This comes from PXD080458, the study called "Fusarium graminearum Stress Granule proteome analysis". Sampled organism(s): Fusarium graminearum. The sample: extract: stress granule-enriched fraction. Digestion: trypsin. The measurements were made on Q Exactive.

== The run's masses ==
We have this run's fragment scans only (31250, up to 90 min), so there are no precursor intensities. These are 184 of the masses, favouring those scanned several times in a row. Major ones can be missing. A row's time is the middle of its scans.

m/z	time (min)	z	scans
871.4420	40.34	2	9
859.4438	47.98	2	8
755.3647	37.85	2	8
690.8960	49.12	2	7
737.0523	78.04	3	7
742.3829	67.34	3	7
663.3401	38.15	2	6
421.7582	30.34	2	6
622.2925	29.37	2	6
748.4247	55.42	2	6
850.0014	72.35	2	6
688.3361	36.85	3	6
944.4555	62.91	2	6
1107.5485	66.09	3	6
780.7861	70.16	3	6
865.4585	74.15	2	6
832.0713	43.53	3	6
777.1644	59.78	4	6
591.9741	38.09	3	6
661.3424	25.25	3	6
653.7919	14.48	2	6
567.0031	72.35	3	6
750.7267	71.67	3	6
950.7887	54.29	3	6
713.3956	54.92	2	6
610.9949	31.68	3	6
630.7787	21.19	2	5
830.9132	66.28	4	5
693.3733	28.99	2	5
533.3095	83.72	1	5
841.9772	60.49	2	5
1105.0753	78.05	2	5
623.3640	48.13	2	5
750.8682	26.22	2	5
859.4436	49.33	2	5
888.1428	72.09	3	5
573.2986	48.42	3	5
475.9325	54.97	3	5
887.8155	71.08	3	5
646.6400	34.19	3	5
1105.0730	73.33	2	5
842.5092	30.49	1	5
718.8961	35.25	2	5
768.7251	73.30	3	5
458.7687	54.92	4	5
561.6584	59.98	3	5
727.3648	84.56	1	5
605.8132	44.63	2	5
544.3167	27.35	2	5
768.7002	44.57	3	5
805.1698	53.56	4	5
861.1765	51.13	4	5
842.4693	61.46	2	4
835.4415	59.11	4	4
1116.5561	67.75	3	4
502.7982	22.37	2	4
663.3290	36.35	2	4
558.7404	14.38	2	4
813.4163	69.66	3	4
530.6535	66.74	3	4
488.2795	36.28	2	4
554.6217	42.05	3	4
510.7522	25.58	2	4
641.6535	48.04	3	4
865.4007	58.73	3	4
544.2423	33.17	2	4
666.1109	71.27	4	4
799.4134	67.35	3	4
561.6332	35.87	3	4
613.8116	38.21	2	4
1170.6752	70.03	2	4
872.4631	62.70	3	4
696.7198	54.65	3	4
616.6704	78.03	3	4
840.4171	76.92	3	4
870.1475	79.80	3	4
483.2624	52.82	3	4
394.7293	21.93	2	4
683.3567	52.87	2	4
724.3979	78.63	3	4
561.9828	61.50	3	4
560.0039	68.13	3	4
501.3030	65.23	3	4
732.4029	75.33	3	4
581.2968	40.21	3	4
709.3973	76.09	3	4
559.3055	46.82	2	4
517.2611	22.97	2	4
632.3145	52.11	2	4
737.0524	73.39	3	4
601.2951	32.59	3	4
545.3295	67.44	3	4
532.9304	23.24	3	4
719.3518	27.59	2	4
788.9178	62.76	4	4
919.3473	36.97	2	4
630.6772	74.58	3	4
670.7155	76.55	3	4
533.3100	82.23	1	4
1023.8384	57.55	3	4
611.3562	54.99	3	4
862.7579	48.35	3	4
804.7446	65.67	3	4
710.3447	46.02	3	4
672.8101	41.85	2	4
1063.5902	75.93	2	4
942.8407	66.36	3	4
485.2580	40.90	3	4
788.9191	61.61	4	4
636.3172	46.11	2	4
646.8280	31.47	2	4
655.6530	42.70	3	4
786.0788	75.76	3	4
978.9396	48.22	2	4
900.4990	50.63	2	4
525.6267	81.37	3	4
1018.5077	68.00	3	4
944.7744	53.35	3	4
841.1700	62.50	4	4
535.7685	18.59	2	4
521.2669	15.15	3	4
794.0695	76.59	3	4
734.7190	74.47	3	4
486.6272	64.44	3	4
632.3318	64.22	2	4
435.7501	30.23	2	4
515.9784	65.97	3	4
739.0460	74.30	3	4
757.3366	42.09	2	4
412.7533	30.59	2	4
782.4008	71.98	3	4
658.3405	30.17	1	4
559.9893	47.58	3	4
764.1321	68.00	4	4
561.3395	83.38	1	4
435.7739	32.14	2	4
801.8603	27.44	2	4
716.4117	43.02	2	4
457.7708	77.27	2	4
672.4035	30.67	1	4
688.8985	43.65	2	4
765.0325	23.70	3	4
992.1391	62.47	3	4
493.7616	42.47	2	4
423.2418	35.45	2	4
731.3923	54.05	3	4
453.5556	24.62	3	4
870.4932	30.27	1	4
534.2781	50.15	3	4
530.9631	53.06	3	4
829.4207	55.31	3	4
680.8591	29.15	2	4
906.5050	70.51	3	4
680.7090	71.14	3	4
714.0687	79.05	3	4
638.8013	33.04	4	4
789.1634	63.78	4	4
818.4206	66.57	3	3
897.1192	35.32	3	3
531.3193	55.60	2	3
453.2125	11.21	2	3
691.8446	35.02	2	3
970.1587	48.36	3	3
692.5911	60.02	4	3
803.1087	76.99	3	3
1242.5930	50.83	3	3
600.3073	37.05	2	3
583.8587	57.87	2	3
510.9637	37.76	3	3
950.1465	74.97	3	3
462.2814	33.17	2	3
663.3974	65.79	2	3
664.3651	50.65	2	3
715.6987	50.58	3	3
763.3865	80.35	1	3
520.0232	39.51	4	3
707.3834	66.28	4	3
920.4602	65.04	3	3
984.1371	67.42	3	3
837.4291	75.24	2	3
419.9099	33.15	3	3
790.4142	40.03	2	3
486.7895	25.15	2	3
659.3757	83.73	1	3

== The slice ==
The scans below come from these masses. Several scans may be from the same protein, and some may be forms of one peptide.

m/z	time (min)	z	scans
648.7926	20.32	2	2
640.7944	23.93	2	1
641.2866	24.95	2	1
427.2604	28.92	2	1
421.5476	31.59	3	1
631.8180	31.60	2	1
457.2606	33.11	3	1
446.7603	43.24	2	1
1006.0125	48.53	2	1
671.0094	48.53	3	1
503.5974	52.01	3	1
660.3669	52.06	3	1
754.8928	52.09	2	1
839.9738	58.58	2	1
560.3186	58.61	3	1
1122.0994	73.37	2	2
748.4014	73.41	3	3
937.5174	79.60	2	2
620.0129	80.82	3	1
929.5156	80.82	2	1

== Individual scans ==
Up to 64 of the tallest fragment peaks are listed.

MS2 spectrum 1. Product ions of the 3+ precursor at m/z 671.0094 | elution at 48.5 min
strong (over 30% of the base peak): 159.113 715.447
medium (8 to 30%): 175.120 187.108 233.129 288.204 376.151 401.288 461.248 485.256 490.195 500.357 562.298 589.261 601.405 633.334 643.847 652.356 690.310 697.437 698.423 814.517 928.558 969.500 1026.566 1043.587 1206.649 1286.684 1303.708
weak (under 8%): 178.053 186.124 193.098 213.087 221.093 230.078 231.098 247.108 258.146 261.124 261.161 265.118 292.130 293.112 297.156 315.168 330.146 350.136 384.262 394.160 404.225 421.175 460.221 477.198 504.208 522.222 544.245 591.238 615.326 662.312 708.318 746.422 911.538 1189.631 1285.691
Identified fragments:
159.113: a2
175.120: y1
187.108: b2
193.098: int. GY-CO
213.087: int. ET-H2O
221.093: int. GY
230.078: int. DN
231.098: int. ET
233.129: int. PY-CO
258.146: b3
261.124: int. PY
265.118: int. YE-CO
288.204: y2
292.130: int. AGY
293.112: int. YE
297.156: b4-H2O
315.168: b4
350.136: int. GYE
376.151: int. PYD
384.262: y3-NH3
394.160: int. YET
401.288: y3
421.175: int. AGYE
460.221: b5-H2O
477.198: int. TPYD
490.195: int. PYDN
500.357: y4
589.261: b6-H2O
601.405: y5
643.847: y11-NH3^2+
652.356: y11^2+
690.310: b7-H2O
697.437: y6-H2O
698.423: y6-NH3
708.318: b7
715.447: y6
814.517: y7
911.538: y8-NH3
928.558: y8
1026.566: y9-NH3
1043.587: y9
1189.631: y10-NH3
1206.649: y10
1285.691: y11-H2O
1286.684: y11-NH3
1303.708: y11
Proposed sequence: SVAGYETPYDNVNTVLIR (prob. 99%)
Source protein: Isocitrate dehydrogenase [NAD] subunit 2, mitochondrial (FUG_LOCUS187906, A0A2H3FRB4, Gibberella zeae)

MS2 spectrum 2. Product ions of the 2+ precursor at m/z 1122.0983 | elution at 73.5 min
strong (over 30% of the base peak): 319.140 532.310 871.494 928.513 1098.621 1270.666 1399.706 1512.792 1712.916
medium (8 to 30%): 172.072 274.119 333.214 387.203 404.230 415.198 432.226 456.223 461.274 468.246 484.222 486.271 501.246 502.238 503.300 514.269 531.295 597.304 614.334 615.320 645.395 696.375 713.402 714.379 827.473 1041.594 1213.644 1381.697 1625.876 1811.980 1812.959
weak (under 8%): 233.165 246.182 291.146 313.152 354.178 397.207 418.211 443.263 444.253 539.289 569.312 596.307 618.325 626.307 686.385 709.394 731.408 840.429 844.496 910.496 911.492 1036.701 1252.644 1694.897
Identified fragments:
172.072: b2
246.182: y2
291.146: a3
319.140: b3
333.214: y3
397.207: int. IGPE
404.230: a4
415.198: b4-NH3
432.226: b4
443.263: y4-H2O
461.274: y4
503.300: a5
514.269: b5-NH3
531.295: b5
532.310: y5
618.325: b6
645.395: y6
713.402: b7-H2O
714.379: b7-NH3
731.408: b7
827.473: b8-NH3
844.496: b8
871.494: y8
910.496: y9-H2O
911.492: y9-NH3
928.513: y9
1041.594: y10
1098.621: y11
1213.644: y12
1270.666: y13
1381.697: y14-H2O
1399.706: y14
1512.792: y15
1625.876: y16
1712.916: y17
1811.980: y18
Proposed sequence: GNFLVSLIEGDGIGPEIAQSVK (prob. 99%)
Source protein: Isocitrate dehydrogenase [NAD] subunit 2, mitochondrial (FUG_LOCUS187906, A0A2H3FRB4, Gibberella zeae)

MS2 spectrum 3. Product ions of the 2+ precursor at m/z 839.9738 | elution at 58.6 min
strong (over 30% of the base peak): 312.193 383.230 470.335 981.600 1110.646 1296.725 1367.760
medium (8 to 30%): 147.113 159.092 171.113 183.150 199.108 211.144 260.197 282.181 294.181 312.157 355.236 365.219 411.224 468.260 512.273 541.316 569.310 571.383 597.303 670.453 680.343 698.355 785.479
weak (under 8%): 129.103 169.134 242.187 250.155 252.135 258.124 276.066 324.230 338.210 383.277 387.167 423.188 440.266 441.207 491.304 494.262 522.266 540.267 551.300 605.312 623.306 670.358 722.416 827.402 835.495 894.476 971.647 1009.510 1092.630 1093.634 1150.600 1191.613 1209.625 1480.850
Identified fragments:
129.103: y1-H2O
147.113: y1
159.092: imm(W)
171.113: a2
183.150: int. PI-CO
199.108: b2
211.144: int. PI
242.187: y2-H2O
258.124: int. AW
260.197: y2
282.181: int. PIA
294.181: b3-H2O
312.157: int. PVD
312.193: b3
324.230: int. PII
355.236: a4
365.219: b4-H2O
383.230: b4
387.167: int. AWE
411.224: int. PVDV
468.260: int. PIAW
470.335: y4
491.304: y9^2+
512.273: int. PVDVT
541.316: a5
551.300: b5-H2O
569.310: b5
571.383: y5
597.303: int. PIAWE
670.358: a6
670.453: y6
680.343: b6-H2O
698.355: b6
785.479: y7
894.476: b8
981.600: y9
1009.510: b9
1092.630: y10-H2O
1093.634: y10-H2O iso1
1110.646: y10
1191.613: b11-H2O
1209.625: b11
1296.725: y11
1367.760: y12
1480.850: y13
Proposed sequence: TPIAWEPVDVTPIIK (prob. 99%)
Source protein: Isocitrate dehydrogenase [NAD] subunit 2, mitochondrial (FUG_LOCUS187906, A0A2H3FRB4, Gibberella zeae)

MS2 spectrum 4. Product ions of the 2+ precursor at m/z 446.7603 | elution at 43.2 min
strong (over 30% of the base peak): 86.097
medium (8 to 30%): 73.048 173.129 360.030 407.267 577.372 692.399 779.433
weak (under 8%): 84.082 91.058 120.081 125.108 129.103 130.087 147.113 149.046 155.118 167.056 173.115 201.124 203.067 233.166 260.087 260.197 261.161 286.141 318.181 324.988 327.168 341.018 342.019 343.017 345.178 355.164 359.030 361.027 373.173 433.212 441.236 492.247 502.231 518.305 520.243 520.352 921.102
Identified fragments:
84.082: imm(K-NH3)
86.097: imm(L/I)
120.081: imm(F)
129.103: y1-H2O
130.087: y1-NH3
147.113: y1
173.129: a2
201.124: b2
203.067: int. SD
233.166: int. LF-CO
260.087: int. SDG
260.197: y2
261.161: int. LF
286.141: int. DGL
318.181: int. GLF
345.178: a4
355.164: b4-H2O
373.173: b4
407.267: y3
433.212: int. DGLF
520.352: y4
577.372: y5
692.399: y6
779.433: y7
Proposed sequence: LSDGLFLK (prob. 99%)
Source protein: Isocitrate dehydrogenase [NAD] subunit 2, mitochondrial (FUG_LOCUS187906, A0A2H3FRB4, Gibberella zeae)

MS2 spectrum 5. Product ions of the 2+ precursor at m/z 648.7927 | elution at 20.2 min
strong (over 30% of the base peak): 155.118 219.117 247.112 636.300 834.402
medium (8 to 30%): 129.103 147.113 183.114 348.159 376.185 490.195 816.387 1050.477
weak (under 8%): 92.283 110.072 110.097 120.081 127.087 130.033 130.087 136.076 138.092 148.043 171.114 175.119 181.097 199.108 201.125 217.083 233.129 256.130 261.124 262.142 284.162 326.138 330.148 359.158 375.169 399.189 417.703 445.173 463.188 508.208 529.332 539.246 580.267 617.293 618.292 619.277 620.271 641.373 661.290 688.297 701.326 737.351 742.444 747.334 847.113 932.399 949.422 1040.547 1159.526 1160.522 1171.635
Identified fragments:
129.103: y1-H2O
130.087: y1-NH3
136.076: imm(Y)
147.113: y1
171.114: int. PT-CO
181.097: int. PT-H2O
183.114: b2-CH4SO
199.108: int. PT
201.125: int. VT
217.083: int. TD
219.117: a2
233.129: int. PY-CO
247.112: b2
261.124: int. PY
262.142: y2
284.162: b3-CH4SO
330.148: b3-H2O
348.159: b3
359.158: y3-NH3
375.169: int. PYN
376.185: y3
399.189: b4-CH4SO
417.703: y7^2+
445.173: b4-H2O
463.188: b4
490.195: int. PYND
539.246: y4
618.292: y5-H2O
619.277: y5-NH3
636.300: y5
661.290: b6
688.297: int. PTPYND
737.351: y6
816.387: y7-H2O
834.402: y7
932.399: y8-NH3
949.422: y8
1050.477: y9
Proposed sequence: M[Oxidation]VTDPTPYNDK (prob. 99%)
Source protein: Isocitrate dehydrogenase [NAD] subunit 2, mitochondrial (FUG_LOCUS187906, A0A2H3FRB4, Gibberella zeae)

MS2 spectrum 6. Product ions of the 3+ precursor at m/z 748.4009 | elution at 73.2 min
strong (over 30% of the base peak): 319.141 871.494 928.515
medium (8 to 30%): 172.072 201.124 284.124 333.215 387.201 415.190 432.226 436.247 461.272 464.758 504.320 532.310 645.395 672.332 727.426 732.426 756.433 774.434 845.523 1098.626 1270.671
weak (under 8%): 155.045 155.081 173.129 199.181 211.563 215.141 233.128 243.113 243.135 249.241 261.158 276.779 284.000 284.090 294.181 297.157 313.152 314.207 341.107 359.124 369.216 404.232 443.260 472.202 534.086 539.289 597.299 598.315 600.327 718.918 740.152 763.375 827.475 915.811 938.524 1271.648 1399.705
Same neutral mass as scan 2, at another charge and at about the same time. Shared peaks include that scan's y4, y5, y6, y8, y9, y11, y13 and y14.
Identified fragments:
155.045: b2-NH3
155.081: int. GP
172.072: b2
173.129: int. SL-CO
201.124: int. SL
215.141: int. IE-CO
243.135: int. IE
284.124: int. GPE
314.207: int. SLI
319.141: b3
333.215: y3
404.232: a4
432.226: b4
436.247: y8^2+
443.260: y4-H2O
461.272: y4
464.758: y9^2+
532.310: y5
598.315: y12-H2O^2+
645.395: y6
756.433: y7-H2O
774.434: y7
827.475: b8-NH3
871.494: y8
928.515: y9
1098.626: y11
1270.671: y13
1399.705: y14
Proposed sequence: GNFLVSLIEGDGIGPEIAQSVK (prob. 99%)
Source protein: Isocitrate dehydrogenase [NAD] subunit 2, mitochondrial (FUG_LOCUS187906, A0A2H3FRB4, Gibberella zeae)

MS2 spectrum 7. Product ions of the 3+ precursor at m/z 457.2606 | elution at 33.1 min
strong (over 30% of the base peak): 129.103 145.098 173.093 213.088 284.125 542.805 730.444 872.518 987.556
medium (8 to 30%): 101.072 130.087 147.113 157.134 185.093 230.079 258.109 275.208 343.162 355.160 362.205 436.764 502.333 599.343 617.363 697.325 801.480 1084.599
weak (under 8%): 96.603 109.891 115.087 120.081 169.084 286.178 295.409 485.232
Identified fragments:
129.103: y1-H2O
130.087: y1-NH3
145.098: a2
147.113: y1
173.093: b2
185.093: int. PD-CO
213.088: int. PD
230.079: int. DN
258.109: int. DAA
275.208: y2
284.125: int. PDA
286.178: b3
343.162: int. IDN
355.160: int. PDAA
362.205: y10^3+
436.764: y8^2+
502.333: y4
542.805: y10^2+
599.343: y11^2+
617.363: y5
730.444: y6
801.480: y7
872.518: y8
987.556: y9
1084.599: y10
Proposed sequence: TAIPDAAIDNIKK (prob. 99%)
Source protein: Isocitrate dehydrogenase [NAD] subunit 2, mitochondrial (FUG_LOCUS187906, A0A2H3FRB4, Gibberella zeae)

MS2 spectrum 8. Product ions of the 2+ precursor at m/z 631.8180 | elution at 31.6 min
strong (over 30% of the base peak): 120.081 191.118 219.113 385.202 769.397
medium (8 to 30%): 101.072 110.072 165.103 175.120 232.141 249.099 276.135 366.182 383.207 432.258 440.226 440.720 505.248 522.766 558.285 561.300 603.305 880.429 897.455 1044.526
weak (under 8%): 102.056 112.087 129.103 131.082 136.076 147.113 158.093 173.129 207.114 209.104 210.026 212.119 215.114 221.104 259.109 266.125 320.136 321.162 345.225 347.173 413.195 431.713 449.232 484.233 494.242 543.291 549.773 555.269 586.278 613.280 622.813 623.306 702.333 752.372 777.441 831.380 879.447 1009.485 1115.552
Identified fragments:
101.072: imm(Q)
102.056: imm(E)
110.072: imm(H)
112.087: imm(R-NH3)
120.081: imm(F)
158.093: y1-NH3
175.120: y1
191.118: a2
209.104: int. HA
215.114: y2-NH3
219.113: b2
232.141: y2
266.125: int. QH
276.135: int. FQ
345.225: y3
347.173: int. AFQ
366.182: b3
385.202: y7^2+
413.195: int. FQH
432.258: y4
440.226: y8-H2O^2+
440.720: y8-NH3^2+
449.232: y8^2+
484.233: int. AFQH
494.242: b4
522.766: y9^2+
543.291: y5-H2O
549.773: y10-NH3^2+
558.285: y10^2+
561.300: y5
622.813: precursor-H2O^2+
623.306: precursor-NH3^2+
702.333: b6
752.372: y7-NH3
769.397: y7
831.380: b7
879.447: y8-H2O
880.429: y8-NH3
897.455: y8
1044.526: y9
Proposed sequence: FAFQHAESIGR (prob. 99%)
Source protein: Isocitrate dehydrogenase [NAD] subunit 2, mitochondrial (FUG_LOCUS187906, A0A2H3FRB4, Gibberella zeae)

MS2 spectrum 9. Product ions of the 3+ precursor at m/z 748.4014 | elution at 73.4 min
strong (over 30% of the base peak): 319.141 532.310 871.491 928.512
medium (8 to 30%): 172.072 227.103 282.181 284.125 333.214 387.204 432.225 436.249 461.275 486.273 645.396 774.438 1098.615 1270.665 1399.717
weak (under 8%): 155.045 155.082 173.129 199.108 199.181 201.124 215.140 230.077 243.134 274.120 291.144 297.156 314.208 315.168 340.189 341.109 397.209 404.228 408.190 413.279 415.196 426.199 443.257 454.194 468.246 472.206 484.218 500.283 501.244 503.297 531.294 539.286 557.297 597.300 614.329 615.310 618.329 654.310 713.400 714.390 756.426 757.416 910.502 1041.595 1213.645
Same neutral mass as scan 2, in a different charge state and at about the same time. Recurring here: scan 2's y6, y8, y9, y10, y11, y12, y13 and y14.
Identified fragments:
155.045: b2-NH3
155.082: int. GP
172.072: b2
173.129: int. SL-CO
199.108: int. PE-CO
201.124: int. SL
215.140: int. IE-CO
227.103: int. PE
230.077: int. GDG
243.134: int. IE
284.125: int. GPE
291.144: a3
297.156: int. QSV-H2O
314.208: int. SLI
315.168: int. QSV
319.141: b3
333.214: y3
340.189: int. PEI
397.209: int. IGPE
404.228: a4
413.279: int. LVSL
415.196: b4-NH3
432.225: b4
436.249: y8^2+
461.275: y4
503.297: a5
531.294: b5
532.310: y5
539.286: int. PEIAQ
618.329: b6
645.396: y6
713.400: b7-H2O
714.390: b7-NH3
756.426: y7-H2O
757.416: y7-NH3
774.438: y7
871.491: y8
910.502: y9-H2O
928.512: y9
1041.595: y10
1098.615: y11
1213.645: y12
1270.665: y13
1399.717: y14
Proposed sequence: GNFLVSLIEGDGIGPEIAQSVK (prob. 99%)
Source protein: Isocitrate dehydrogenase [NAD] subunit 2, mitochondrial (FUG_LOCUS187906, A0A2H3FRB4, Gibberella zeae)

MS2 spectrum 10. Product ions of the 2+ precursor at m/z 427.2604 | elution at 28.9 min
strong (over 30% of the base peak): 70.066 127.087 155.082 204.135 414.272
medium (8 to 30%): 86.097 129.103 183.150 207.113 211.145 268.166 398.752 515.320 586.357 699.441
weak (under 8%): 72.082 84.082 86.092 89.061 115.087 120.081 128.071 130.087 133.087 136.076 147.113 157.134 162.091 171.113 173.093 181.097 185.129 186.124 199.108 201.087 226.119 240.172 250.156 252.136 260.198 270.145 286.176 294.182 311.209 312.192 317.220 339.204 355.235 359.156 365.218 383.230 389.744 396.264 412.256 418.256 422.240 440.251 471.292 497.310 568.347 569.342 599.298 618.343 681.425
Identified fragments:
70.066: imm(P)
84.082: imm(K-NH3)
86.097: imm(L/I)
127.087: a2
129.103: y1-H2O
130.087: y1-NH3
147.113: y1
155.082: b2
157.134: int. LA-CO
171.113: int. IG
173.093: int. AT
181.097: int. TP-H2O
183.150: int. PL-CO
185.129: int. LA
186.124: y2-H2O
199.108: int. TP
204.135: y2
211.145: int. PL
240.172: a3
250.156: b3-H2O
252.136: int. ATP-H2O
268.166: b3
270.145: int. ATP
286.176: int. LAT
294.182: int. TPI-H2O
311.209: a4
312.192: int. TPI
317.220: y3
339.204: b4
383.230: int. PLAT
389.744: y8-H2O^2+
396.264: y4-H2O
398.752: y8^2+
412.256: a5
414.272: y4
418.256: precursor-H2O^2+
422.240: b5-H2O
440.251: b5
497.310: y5-H2O
515.320: y5
568.347: y6-H2O
586.357: y6
681.425: y7-H2O
699.441: y7
Proposed sequence: GPLATPIGK (prob. 99%)
Source protein: Isocitrate dehydrogenase [NAD] subunit 2, mitochondrial (FUG_LOCUS187906, A0A2H3FRB4, Gibberella zeae)

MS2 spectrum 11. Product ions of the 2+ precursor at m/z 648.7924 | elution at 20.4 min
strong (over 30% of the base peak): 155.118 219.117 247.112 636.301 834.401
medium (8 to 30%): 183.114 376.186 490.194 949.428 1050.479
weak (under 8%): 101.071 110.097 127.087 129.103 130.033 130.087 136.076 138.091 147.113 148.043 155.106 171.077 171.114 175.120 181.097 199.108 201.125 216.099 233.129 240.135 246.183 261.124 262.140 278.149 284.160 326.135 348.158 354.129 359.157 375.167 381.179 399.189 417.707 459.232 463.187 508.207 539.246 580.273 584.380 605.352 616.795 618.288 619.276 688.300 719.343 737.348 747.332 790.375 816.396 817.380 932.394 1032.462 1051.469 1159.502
Same precursor as scan 5 and at about the same time. Recurring here: that scan's y3, y4, y5, y6, y7, y7^2+, y8 and y9.
Identified fragments:
129.103: y1-H2O
130.087: y1-NH3
136.076: imm(Y)
147.113: y1
171.114: int. PT-CO
181.097: int. PT-H2O
183.114: b2-CH4SO
199.108: int. PT
201.125: int. VT
219.117: a2
233.129: int. PY-CO
247.112: b2
261.124: int. PY
262.140: y2
284.160: b3-CH4SO
348.158: b3
359.157: y3-NH3
375.167: int. PYN
376.186: y3
399.189: b4-CH4SO
417.707: y7^2+
463.187: b4
490.194: int. PYND
539.246: y4
616.795: precursor-CH4SO^2+
618.288: y5-H2O
619.276: y5-NH3
636.301: y5
688.300: int. PTPYND
719.343: y6-H2O
737.348: y6
816.396: y7-H2O
817.380: y7-NH3
834.401: y7
932.394: y8-NH3
949.428: y8
1032.462: y9-H2O
1050.479: y9
Proposed sequence: M[Oxidation]VTDPTPYNDK (prob. 99%)
Source protein: Isocitrate dehydrogenase [NAD] subunit 2, mitochondrial (FUG_LOCUS187906, A0A2H3FRB4, Gibberella zeae)

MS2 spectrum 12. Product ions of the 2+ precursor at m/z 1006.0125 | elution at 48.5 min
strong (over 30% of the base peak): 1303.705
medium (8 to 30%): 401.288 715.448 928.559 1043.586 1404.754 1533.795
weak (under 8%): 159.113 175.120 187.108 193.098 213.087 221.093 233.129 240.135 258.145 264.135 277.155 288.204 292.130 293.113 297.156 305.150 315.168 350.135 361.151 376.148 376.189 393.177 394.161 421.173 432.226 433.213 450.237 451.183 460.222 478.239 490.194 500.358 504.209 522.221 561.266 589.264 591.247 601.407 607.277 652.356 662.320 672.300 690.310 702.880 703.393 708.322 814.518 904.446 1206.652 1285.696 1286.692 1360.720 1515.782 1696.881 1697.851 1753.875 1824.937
The same neutral mass as scan 1, in a different charge state and at about the same time. Shared peaks include that scan's y5, y6, y7, y8, y9, y10, y11 and y11^2+.
Identified fragments:
159.113: a2
175.120: y1
187.108: b2
193.098: int. GY-CO
221.093: int. GY
240.135: b3-H2O
258.145: b3
288.204: y2
292.130: int. AGY
293.113: int. YE
297.156: b4-H2O
315.168: b4
350.135: int. GYE
394.161: int. YET
401.288: y3
421.173: int. AGYE
451.183: int. GYET
460.222: b5-H2O
490.194: int. PYDN
500.358: y4
589.264: b6-H2O
601.407: y5
607.277: b6
652.356: y11^2+
690.310: b7-H2O
702.880: y12^2+
708.322: b7
715.448: y6
814.518: y7
904.446: y16-NH3^2+
928.559: y8
1043.586: y9
1206.652: y10
1285.696: y11-H2O
1303.705: y11
1404.754: y12
1515.782: y13-H2O
1533.795: y13
1753.875: y15
Proposed sequence: SVAGYETPYDNVNTVLIR (prob. 99%)
Source protein: Isocitrate dehydrogenase [NAD] subunit 2, mitochondrial (FUG_LOCUS187906, A0A2H3FRB4, Gibberella zeae)

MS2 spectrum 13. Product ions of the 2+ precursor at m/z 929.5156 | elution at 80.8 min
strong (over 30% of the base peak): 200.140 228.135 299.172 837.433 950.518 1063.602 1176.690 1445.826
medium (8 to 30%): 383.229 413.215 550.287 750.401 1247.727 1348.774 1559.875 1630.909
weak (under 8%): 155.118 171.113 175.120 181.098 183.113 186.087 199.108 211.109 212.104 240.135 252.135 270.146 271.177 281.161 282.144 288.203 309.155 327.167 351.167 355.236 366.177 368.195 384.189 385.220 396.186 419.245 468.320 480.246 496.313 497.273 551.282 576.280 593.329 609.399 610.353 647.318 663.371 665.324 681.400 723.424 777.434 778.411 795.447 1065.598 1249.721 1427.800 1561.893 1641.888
Identified fragments:
171.113: int. PT-CO
175.120: y1
181.098: int. PT-H2O
186.087: int. AN
199.108: int. PT
200.140: a2
211.109: b2-NH3
212.104: int. NP
228.135: b2
252.135: int. PTA-H2O
270.146: int. PTA
271.177: a3
281.161: b3-H2O
282.144: b3-NH3
288.203: y2
299.172: b3
383.229: int. PTAL
384.189: int. ANPT
385.220: a4
396.186: b4-NH3
413.215: b4
419.245: y3
496.313: int. PTALL
550.287: y4
609.399: int. PTALLL
663.371: y5
665.324: b7-NH3
723.424: y13^2+
750.401: y6
777.434: b8-H2O
778.411: b8-NH3
837.433: y7
950.518: y8
1063.602: y9
1176.690: y10
1247.727: y11
1348.774: y12
1445.826: y13
1559.875: y14
1630.909: y15
Proposed sequence: NLANPTALLLSSIMMLR (prob. 99%)
Source protein: Isocitrate dehydrogenase [NAD] subunit 2, mitochondrial (FUG_LOCUS187906, A0A2H3FRB4, Gibberella zeae)

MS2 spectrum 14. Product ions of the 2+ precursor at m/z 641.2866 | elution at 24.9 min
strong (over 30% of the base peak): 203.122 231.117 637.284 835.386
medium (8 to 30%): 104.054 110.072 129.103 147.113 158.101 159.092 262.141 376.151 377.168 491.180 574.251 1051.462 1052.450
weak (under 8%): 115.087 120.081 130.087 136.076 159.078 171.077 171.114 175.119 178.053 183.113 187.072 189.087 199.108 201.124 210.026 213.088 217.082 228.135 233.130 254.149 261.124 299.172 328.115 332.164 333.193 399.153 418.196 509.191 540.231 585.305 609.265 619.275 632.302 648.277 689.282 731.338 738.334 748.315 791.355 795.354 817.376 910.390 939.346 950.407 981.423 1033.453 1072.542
Identified fragments:
104.054: imm(M)
129.103: y1-H2O
130.087: y1-NH3
136.076: imm(Y)
147.113: y1
171.114: int. PT-CO
183.113: int. VT-H2O
189.087: int. TD-CO
199.108: int. PT
201.124: int. VT
203.122: a2
213.088: int. DP
217.082: int. TD
231.117: b2
233.130: int. PY-CO
261.124: int. PY
262.141: y2
332.164: b3
376.151: int. PYN[Deamidated]
377.168: y3
418.196: y7^2+
491.180: int. PYN[Deamidated]D
540.231: y4
574.251: int. PTPYN[Deamidated]
619.275: y5-H2O
637.284: y5
689.282: int. PTPYN[Deamidated]D
738.334: y6
817.376: y7-H2O
835.386: y7
950.407: y8
1033.453: y9-H2O
1051.462: y9
Proposed sequence: MVTDPTPYN[Deamidated]DK (prob. 99%)
Source protein: Isocitrate dehydrogenase [NAD] subunit 2, mitochondrial (FUG_LOCUS187906, A0A2H3FRB4, Gibberella zeae)

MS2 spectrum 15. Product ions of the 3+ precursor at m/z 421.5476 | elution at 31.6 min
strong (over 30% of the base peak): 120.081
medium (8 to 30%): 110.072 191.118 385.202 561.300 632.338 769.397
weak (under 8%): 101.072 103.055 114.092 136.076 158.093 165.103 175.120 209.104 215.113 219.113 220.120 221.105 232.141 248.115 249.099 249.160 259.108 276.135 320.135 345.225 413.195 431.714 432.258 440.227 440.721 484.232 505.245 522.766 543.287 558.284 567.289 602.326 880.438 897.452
Same neutral mass as scan 8, at another charge and at about the same time. Recurring here: scan 8's y3, y4, y5, y7, y7^2+, y8, y9^2+ and y10^2+.
Identified fragments:
101.072: imm(Q)
110.072: imm(H)
120.081: imm(F)
158.093: y1-NH3
175.120: y1
191.118: a2
209.104: int. HA
215.113: y2-NH3
219.113: b2
232.141: y2
276.135: int. FQ
345.225: y3
385.202: y7^2+
413.195: int. FQH
432.258: y4
440.227: y8-H2O^2+
440.721: y8-NH3^2+
484.232: int. AFQH
522.766: y9^2+
543.287: y5-H2O
558.284: y10^2+
561.300: y5
632.338: y6
769.397: y7
897.452: y8
Proposed sequence: FAFQHAESIGR (prob. 99%)
Source protein: Isocitrate dehydrogenase [NAD] subunit 2, mitochondrial (FUG_LOCUS187906, A0A2H3FRB4, Gibberella zeae)

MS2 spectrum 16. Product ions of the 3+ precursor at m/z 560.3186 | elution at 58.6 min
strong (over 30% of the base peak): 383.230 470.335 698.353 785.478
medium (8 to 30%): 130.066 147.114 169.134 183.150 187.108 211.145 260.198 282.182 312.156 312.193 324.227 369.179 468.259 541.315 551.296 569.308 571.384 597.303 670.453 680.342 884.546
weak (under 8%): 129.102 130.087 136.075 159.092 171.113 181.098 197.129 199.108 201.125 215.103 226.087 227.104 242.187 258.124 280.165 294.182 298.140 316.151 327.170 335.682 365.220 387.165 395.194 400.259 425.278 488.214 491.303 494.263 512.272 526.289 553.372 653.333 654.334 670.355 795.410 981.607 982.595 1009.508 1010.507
The same neutral mass as scan 3, at another charge and at about the same time. The peaks in common include that scan's y1, y2, y4, y5, y6, y7, y9 and y9^2+.
Identified fragments:
129.102: y1-H2O
130.087: y1-NH3
147.114: y1
159.092: imm(W)
169.134: int. PV-CO
171.113: a2
181.098: b2-H2O
183.150: int. PI-CO
187.108: int. VD-CO
197.129: int. PV
199.108: b2
201.125: int. VT
211.145: int. PI
215.103: int. VD
227.104: int. EP
242.187: y2-H2O
258.124: int. AW
260.198: y2
282.182: int. PIA
294.182: b3-H2O
298.140: int. DVT-H2O
312.156: int. PVD
312.193: b3
316.151: int. DVT
324.227: int. PII
365.220: b4-H2O
383.230: b4
387.165: int. AWE
425.278: int. TPII
468.259: int. PIAW
470.335: y4
491.303: y9^2+
512.272: int. PVDVT
541.315: a5
551.296: b5-H2O
553.372: y5-H2O
569.308: b5
571.384: y5
597.303: int. PIAWE
670.355: a6
670.453: y6
680.342: b6-H2O
698.353: b6
785.478: y7
795.410: b7
884.546: y8
981.607: y9
1009.508: b9
1010.507: b9 iso1
Proposed sequence: TPIAWEPVDVTPIIK (prob. 99%)
Source protein: Isocitrate dehydrogenase [NAD] subunit 2, mitochondrial (FUG_LOCUS187906, A0A2H3FRB4, Gibberella zeae)

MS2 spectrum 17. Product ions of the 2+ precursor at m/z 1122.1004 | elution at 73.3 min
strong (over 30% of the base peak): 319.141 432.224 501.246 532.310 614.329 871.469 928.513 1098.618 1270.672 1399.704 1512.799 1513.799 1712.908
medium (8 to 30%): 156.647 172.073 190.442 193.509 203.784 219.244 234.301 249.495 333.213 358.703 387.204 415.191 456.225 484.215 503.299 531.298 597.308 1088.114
Same neutral mass as scan 9, at another charge and at about the same time. The peaks in common include scan 9's b4, b5, y3, y5, y9, y11, y13 and y14.
Identified fragments:
172.073: b2
319.141: b3
333.213: y3
432.224: b4
503.299: a5
531.298: b5
532.310: y5
928.513: y9
1098.618: y11
1270.672: y13
1399.704: y14
1512.799: y15
1513.799: y15 iso1
1712.908: y17
Proposed sequence: GNFLVSLIEGDGIGPEIAQSVK (prob. 99%)
Source protein: Isocitrate dehydrogenase [NAD] subunit 2, mitochondrial (FUG_LOCUS187906, A0A2H3FRB4, Gibberella zeae)

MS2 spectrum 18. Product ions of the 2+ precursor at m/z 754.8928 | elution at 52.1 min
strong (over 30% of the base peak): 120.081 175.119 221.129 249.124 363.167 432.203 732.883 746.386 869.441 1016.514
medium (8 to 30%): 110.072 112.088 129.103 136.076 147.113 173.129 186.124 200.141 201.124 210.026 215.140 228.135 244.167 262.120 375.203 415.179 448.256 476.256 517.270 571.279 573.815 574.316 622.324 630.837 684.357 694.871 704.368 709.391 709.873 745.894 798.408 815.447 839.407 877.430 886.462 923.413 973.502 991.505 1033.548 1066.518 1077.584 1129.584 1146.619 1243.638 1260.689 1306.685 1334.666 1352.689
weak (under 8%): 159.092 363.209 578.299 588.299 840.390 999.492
Identified fragments:
112.088: imm(R-NH3)
120.081: imm(F)
175.119: y1
200.141: int. NL-CO
221.129: a2
228.135: int. NL
249.124: b2
262.120: int. FN
363.167: b3
375.203: int. FNL
415.179: y3-NH3
432.203: y3
448.256: a4
476.256: b4
517.270: y8^2+
571.279: y4-NH3
573.815: y9^2+
574.316: y9^2+ iso1
588.299: y4
622.324: y10-NH3^2+
630.837: y10^2+
684.357: y5-NH3
704.368: y11^2+
745.894: precursor-H2O^2+
746.386: precursor-NH3^2+
798.408: y6-NH3
869.441: y7-NH3
886.462: y7
1016.514: y8-NH3
1033.548: y8
1077.584: b9
1129.584: y9-NH3
1146.619: y9
1243.638: y10-NH3
1334.666: b11
Proposed sequence: TFNLFANLRPC[Carbamidomethyl]R (prob. 99%)
Source protein: Isocitrate dehydrogenase [NAD] subunit 2, mitochondrial (FUG_LOCUS187906, A0A2H3FRB4, Gibberella zeae)

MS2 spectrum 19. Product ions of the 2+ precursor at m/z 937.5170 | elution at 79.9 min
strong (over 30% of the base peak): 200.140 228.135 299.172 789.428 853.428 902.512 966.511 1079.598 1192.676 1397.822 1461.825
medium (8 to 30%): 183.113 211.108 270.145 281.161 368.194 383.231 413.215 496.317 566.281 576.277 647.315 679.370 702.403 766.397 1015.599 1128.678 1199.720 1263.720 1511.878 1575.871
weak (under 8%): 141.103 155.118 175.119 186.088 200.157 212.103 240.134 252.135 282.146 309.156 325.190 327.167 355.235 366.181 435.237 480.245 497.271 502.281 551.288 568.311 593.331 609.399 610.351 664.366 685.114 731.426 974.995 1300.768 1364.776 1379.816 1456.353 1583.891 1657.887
Compared with scan 13, this peptide measures about 16.00 Da heavier. The peaks in common include that scan's b2, b3, b4 and y1. Shifted by that mass: that scan's y3 to 435.237, y4 to 566.281, y5 to 679.370, y6 to 766.397, y7 to 853.428.
Identified fragments:
175.119: y1
186.088: int. AN
200.140: a2
211.108: b2-NH3
212.103: int. NP
228.135: b2
252.135: int. PTA-H2O
270.145: int. PTA
281.161: b3-H2O
282.146: b3-NH3
299.172: b3
383.231: int. PTAL
413.215: b4
435.237: y3
496.317: int. PTALL
502.281: y4-CH4SO
566.281: y4
609.399: int. PTALLL
679.370: y5
702.403: y6-CH4SO
766.397: y6
789.428: y7-CH4SO
853.428: y7
902.512: y8-CH4SO
966.511: y8
1015.599: y9-CH4SO
1079.598: y9
1128.678: y10-CH4SO
1192.676: y10
1199.720: y11-CH4SO
1263.720: y11
1300.768: y12-CH4SO
1364.776: y12
1397.822: y13-CH4SO
1461.825: y13
1575.871: y14
Proposed sequence: NLANPTALLLSSIMM[Oxidation]LR (prob. 90%) / NLANPTALLLSSIM[Oxidation]MLR (prob. 10%)
Source protein: Isocitrate dehydrogenase [NAD] subunit 2, mitochondrial (FUG_LOCUS187906, A0A2H3FRB4, Gibberella zeae)

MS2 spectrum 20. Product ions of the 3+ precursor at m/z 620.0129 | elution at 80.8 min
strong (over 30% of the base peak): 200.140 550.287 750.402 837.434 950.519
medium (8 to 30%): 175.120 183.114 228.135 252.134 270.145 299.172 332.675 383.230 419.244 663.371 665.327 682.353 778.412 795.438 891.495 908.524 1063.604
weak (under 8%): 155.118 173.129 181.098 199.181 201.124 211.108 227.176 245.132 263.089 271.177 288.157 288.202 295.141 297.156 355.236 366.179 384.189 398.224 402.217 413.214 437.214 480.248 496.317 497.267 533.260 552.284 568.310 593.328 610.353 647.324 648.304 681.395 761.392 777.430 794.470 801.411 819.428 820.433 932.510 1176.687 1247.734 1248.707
The same neutral mass as scan 13, in a different charge state and at about the same time. Shared peaks include that scan's y4, y5, y6, y7, y8, y9, y10 and y11.
Identified fragments:
173.129: int. LS-CO
175.120: y1
183.114: int. LS-H2O
199.181: int. LL-CO
200.140: a2
201.124: int. LS
211.108: b2-NH3
227.176: int. LL
228.135: b2
245.132: int. IM
252.134: int. PTA-H2O
263.089: int. MM
270.145: int. PTA
271.177: a3
288.157: int. LSS
288.202: y2
299.172: b3
383.230: int. PTAL
384.189: int. ANPT
402.217: y3-NH3
413.214: b4
419.244: y3
496.317: int. PTALL
533.260: y4-NH3
550.287: y4
663.371: y5
665.327: b7-NH3
682.353: b7
750.402: y6
777.430: b8-H2O
778.412: b8-NH3
795.438: b8
819.428: y7-H2O
820.433: y7-H2O iso1
837.434: y7
891.495: b9-NH3
908.524: b9
932.510: y8-H2O
950.519: y8
1063.604: y9
1176.687: y10
1247.734: y11
Proposed sequence: NLANPTALLLSSIMMLR (prob. 99%)
Source protein: Isocitrate dehydrogenase [NAD] subunit 2, mitochondrial (FUG_LOCUS187906, A0A2H3FRB4, Gibberella zeae)

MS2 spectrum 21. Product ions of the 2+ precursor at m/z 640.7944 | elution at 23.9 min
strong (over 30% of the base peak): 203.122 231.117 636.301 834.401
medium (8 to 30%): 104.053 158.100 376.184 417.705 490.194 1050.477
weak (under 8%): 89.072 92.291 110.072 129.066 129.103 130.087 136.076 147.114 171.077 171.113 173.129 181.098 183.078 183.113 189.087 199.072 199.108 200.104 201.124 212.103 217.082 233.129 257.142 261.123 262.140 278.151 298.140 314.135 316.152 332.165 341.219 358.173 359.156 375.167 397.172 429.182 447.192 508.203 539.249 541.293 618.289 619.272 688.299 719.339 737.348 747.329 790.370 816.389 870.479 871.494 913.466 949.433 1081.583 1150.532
Compared with scan 14, this peptide measures about 0.98 Da lighter. The peaks in common include scan 14's b2, b3, y1 and y2. Moved by the same mass: scan 14's y3 to 376.184, y4 to 539.249, y5 to 636.301, y6 to 737.348, y7 to 834.401.
Identified fragments:
104.053: imm(M)
129.103: y1-H2O
130.087: y1-NH3
136.076: imm(Y)
147.114: y1
171.113: int. PT-CO
173.129: int. VT-CO
181.098: int. PT-H2O
183.113: int. VT-H2O
189.087: int. TD-CO
199.072: int. TD-H2O
199.108: int. PT
201.124: int. VT
203.122: a2
217.082: int. TD
231.117: b2
233.129: int. PY-CO
261.123: int. PY
262.140: y2
298.140: int. VTD-H2O
314.135: int. TDP
316.152: int. VTD
332.165: b3
358.173: y3-H2O
359.156: y3-NH3
375.167: int. PYN
376.184: y3
417.705: y7^2+
429.182: b4-H2O
447.192: b4
490.194: int. PYND
539.249: y4
618.289: y5-H2O
619.272: y5-NH3
636.301: y5
688.299: int. PTPYND
719.339: y6-H2O
737.348: y6
816.389: y7-H2O
834.401: y7
949.433: y8
1050.477: y9
Proposed sequence: MVTDPTPYNDK (prob. 99%)
Source protein: Isocitrate dehydrogenase [NAD] subunit 2, mitochondrial (FUG_LOCUS187906, A0A2H3FRB4, Gibberella zeae)

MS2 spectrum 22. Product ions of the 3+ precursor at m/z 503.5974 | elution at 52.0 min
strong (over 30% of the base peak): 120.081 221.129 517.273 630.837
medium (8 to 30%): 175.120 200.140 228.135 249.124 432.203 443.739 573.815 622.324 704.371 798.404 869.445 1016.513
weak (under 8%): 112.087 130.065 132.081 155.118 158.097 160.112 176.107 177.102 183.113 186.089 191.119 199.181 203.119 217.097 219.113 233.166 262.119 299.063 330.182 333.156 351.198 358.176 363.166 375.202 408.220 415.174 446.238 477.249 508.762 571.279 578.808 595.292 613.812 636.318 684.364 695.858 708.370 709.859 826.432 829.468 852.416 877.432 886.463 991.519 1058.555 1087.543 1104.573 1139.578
The same neutral mass as scan 18, at another charge and at about the same time. Recurring here: that scan's b3, y1, y3, y7, y8^2+, y9^2+, y10^2+ and y11^2+.
Identified fragments:
112.087: imm(R-NH3)
120.081: imm(F)
175.120: y1
186.089: int. AN
191.119: int. FA-CO
200.140: int. NL-CO
219.113: int. FA
221.129: a2
228.135: int. NL
249.124: b2
262.119: int. FN
333.156: int. FAN
351.198: y5^2+
363.166: b3
375.202: int. FNL
408.220: y6^2+
415.174: y3-NH3
432.203: y3
443.739: y7^2+
446.238: int. NLFA
508.762: y8-NH3^2+
517.273: y8^2+
571.279: y4-NH3
573.815: y9^2+
622.324: y10-NH3^2+
630.837: y10^2+
684.364: y5-NH3
695.858: y11-NH3^2+
704.371: y11^2+
798.404: y6-NH3
869.445: y7-NH3
886.463: y7
1016.513: y8-NH3
Proposed sequence: TFNLFANLRPC[Carbamidomethyl]R (prob. 99%)
Source protein: Isocitrate dehydrogenase [NAD] subunit 2, mitochondrial (FUG_LOCUS187906, A0A2H3FRB4, Gibberella zeae)

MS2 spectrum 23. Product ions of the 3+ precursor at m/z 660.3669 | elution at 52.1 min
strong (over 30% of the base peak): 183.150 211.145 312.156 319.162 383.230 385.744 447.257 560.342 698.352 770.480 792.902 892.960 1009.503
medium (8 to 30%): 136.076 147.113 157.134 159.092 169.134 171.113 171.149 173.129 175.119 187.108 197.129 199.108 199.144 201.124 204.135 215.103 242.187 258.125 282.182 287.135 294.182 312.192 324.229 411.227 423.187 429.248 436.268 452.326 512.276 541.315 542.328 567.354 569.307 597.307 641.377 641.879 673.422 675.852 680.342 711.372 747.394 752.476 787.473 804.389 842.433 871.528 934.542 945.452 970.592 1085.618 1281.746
Against scan 16, the neutral mass is about 300.14 Da heavier. Shared peaks include scan 16's b2, b3, b4, b5, b6, b9 and y1. Shifted by that mass: scan 16's y2 to 560.342 (y5 here), y4 to 770.480 (y7 here), y5 to 871.528 (y8 here), y6 to 970.592 (y9 here), y7 to 1085.618 (y10 here).
Identified fragments:
147.113: y1
159.092: imm(W)
169.134: int. PV-CO
171.113: a2
173.129: int. VT-CO
183.150: int. PI-CO
187.108: y2-NH3
197.129: int. PV
199.108: b2
201.124: int. VT
204.135: y2
211.145: int. PI
215.103: int. VD
242.187: int. IK
258.125: int. AW
282.182: int. PIA
294.182: b3-H2O
312.156: int. PVD
312.192: b3
319.162: y3
324.229: int. PII
383.230: b4
385.744: y7^2+
411.227: int. PVDV
429.248: y4-H2O
436.268: y8^2+
447.257: y4
452.326: int. PIIK
512.276: int. PVDVT
541.315: a5
542.328: y5-H2O
560.342: y5
567.354: int. PIIKD
569.307: b5
597.307: int. PIAWE
641.377: y12^2+
641.879: y12^2+ iso1
673.422: y6
680.342: b6-H2O
698.352: b6
752.476: y7-H2O
770.480: y7
871.528: y8
970.592: y9
1009.503: b9
1085.618: y10
1281.746: y12
Proposed sequence: TPIAWEPVDVTPIIKDGK (prob. 98%)
Source protein: Isocitrate dehydrogenase [NAD] subunit 2, mitochondrial (FUG_LOCUS187906, A0A2H3FRB4, Gibberella zeae)

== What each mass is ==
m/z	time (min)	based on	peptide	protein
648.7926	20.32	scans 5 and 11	M[Oxidation]VTDPTPYNDK	Isocitrate dehydrogenase [NAD] subunit 2, mitochondrial (A0A2H3FRB4)
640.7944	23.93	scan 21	MVTDPTPYNDK	Isocitrate dehydrogenase [NAD] subunit 2, mitochondrial (A0A2H3FRB4)
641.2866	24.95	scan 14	MVTDPTPYN[Deamidated]DK	Isocitrate dehydrogenase [NAD] subunit 2, mitochondrial (A0A2H3FRB4)
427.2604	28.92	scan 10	GPLATPIGK	Isocitrate dehydrogenase [NAD] subunit 2, mitochondrial (A0A2H3FRB4)
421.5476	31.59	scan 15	FAFQHAESIGR	Isocitrate dehydrogenase [NAD] subunit 2, mitochondrial (A0A2H3FRB4)
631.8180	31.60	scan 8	FAFQHAESIGR	Isocitrate dehydrogenase [NAD] subunit 2, mitochondrial (A0A2H3FRB4)
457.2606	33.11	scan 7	TAIPDAAIDNIKK	Isocitrate dehydrogenase [NAD] subunit 2, mitochondrial (A0A2H3FRB4)
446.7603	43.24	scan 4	LSDGLFLK	Isocitrate dehydrogenase [NAD] subunit 2, mitochondrial (A0A2H3FRB4)
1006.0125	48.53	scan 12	SVAGYETPYDNVNTVLIR	Isocitrate dehydrogenase [NAD] subunit 2, mitochondrial (A0A2H3FRB4)
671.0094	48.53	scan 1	SVAGYETPYDNVNTVLIR	Isocitrate dehydrogenase [NAD] subunit 2, mitochondrial (A0A2H3FRB4)
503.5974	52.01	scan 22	TFNLFANLRPC[Carbamidomethyl]R	Isocitrate dehydrogenase [NAD] subunit 2, mitochondrial (A0A2H3FRB4)
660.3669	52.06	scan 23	TPIAWEPVDVTPIIKDGK	Isocitrate dehydrogenase [NAD] subunit 2, mitochondrial (A0A2H3FRB4)
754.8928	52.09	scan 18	TFNLFANLRPC[Carbamidomethyl]R	Isocitrate dehydrogenase [NAD] subunit 2, mitochondrial (A0A2H3FRB4)
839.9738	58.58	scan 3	TPIAWEPVDVTPIIK	Isocitrate dehydrogenase [NAD] subunit 2, mitochondrial (A0A2H3FRB4)
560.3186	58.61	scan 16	TPIAWEPVDVTPIIK	Isocitrate dehydrogenase [NAD] subunit 2, mitochondrial (A0A2H3FRB4)
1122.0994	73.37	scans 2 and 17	GNFLVSLIEGDGIGPEIAQSVK	Isocitrate dehydrogenase [NAD] subunit 2, mitochondrial (A0A2H3FRB4)
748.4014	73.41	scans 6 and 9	GNFLVSLIEGDGIGPEIAQSVK	Isocitrate dehydrogenase [NAD] subunit 2, mitochondrial (A0A2H3FRB4)
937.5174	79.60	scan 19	NLANPTALLLSSIMM[Oxidation]LR (site uncertain)	Isocitrate dehydrogenase [NAD] subunit 2, mitochondrial (A0A2H3FRB4)
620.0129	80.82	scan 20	NLANPTALLLSSIMMLR	Isocitrate dehydrogenase [NAD] subunit 2, mitochondrial (A0A2H3FRB4)
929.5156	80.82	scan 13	NLANPTALLLSSIMMLR	Isocitrate dehydrogenase [NAD] subunit 2, mitochondrial (A0A2H3FRB4)

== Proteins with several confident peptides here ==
- Scans 1, 2, 3, 4, 5, 6, 7, 8, 9, 10, 11, 12, 13, 14, 15, 16, 17, 18, 19, 20, 21, 22 and 23: 11 peptides of Isocitrate dehydrogenase [NAD] subunit 2, mitochondrial (FUG_LOCUS187906, A0A2H3FRB4, Gibberella zeae). These scans cover residues 49-70, 78-108, 115-123, 135-164, 200-210, 224-231, 257-267 and 319-335 of its 381 residues.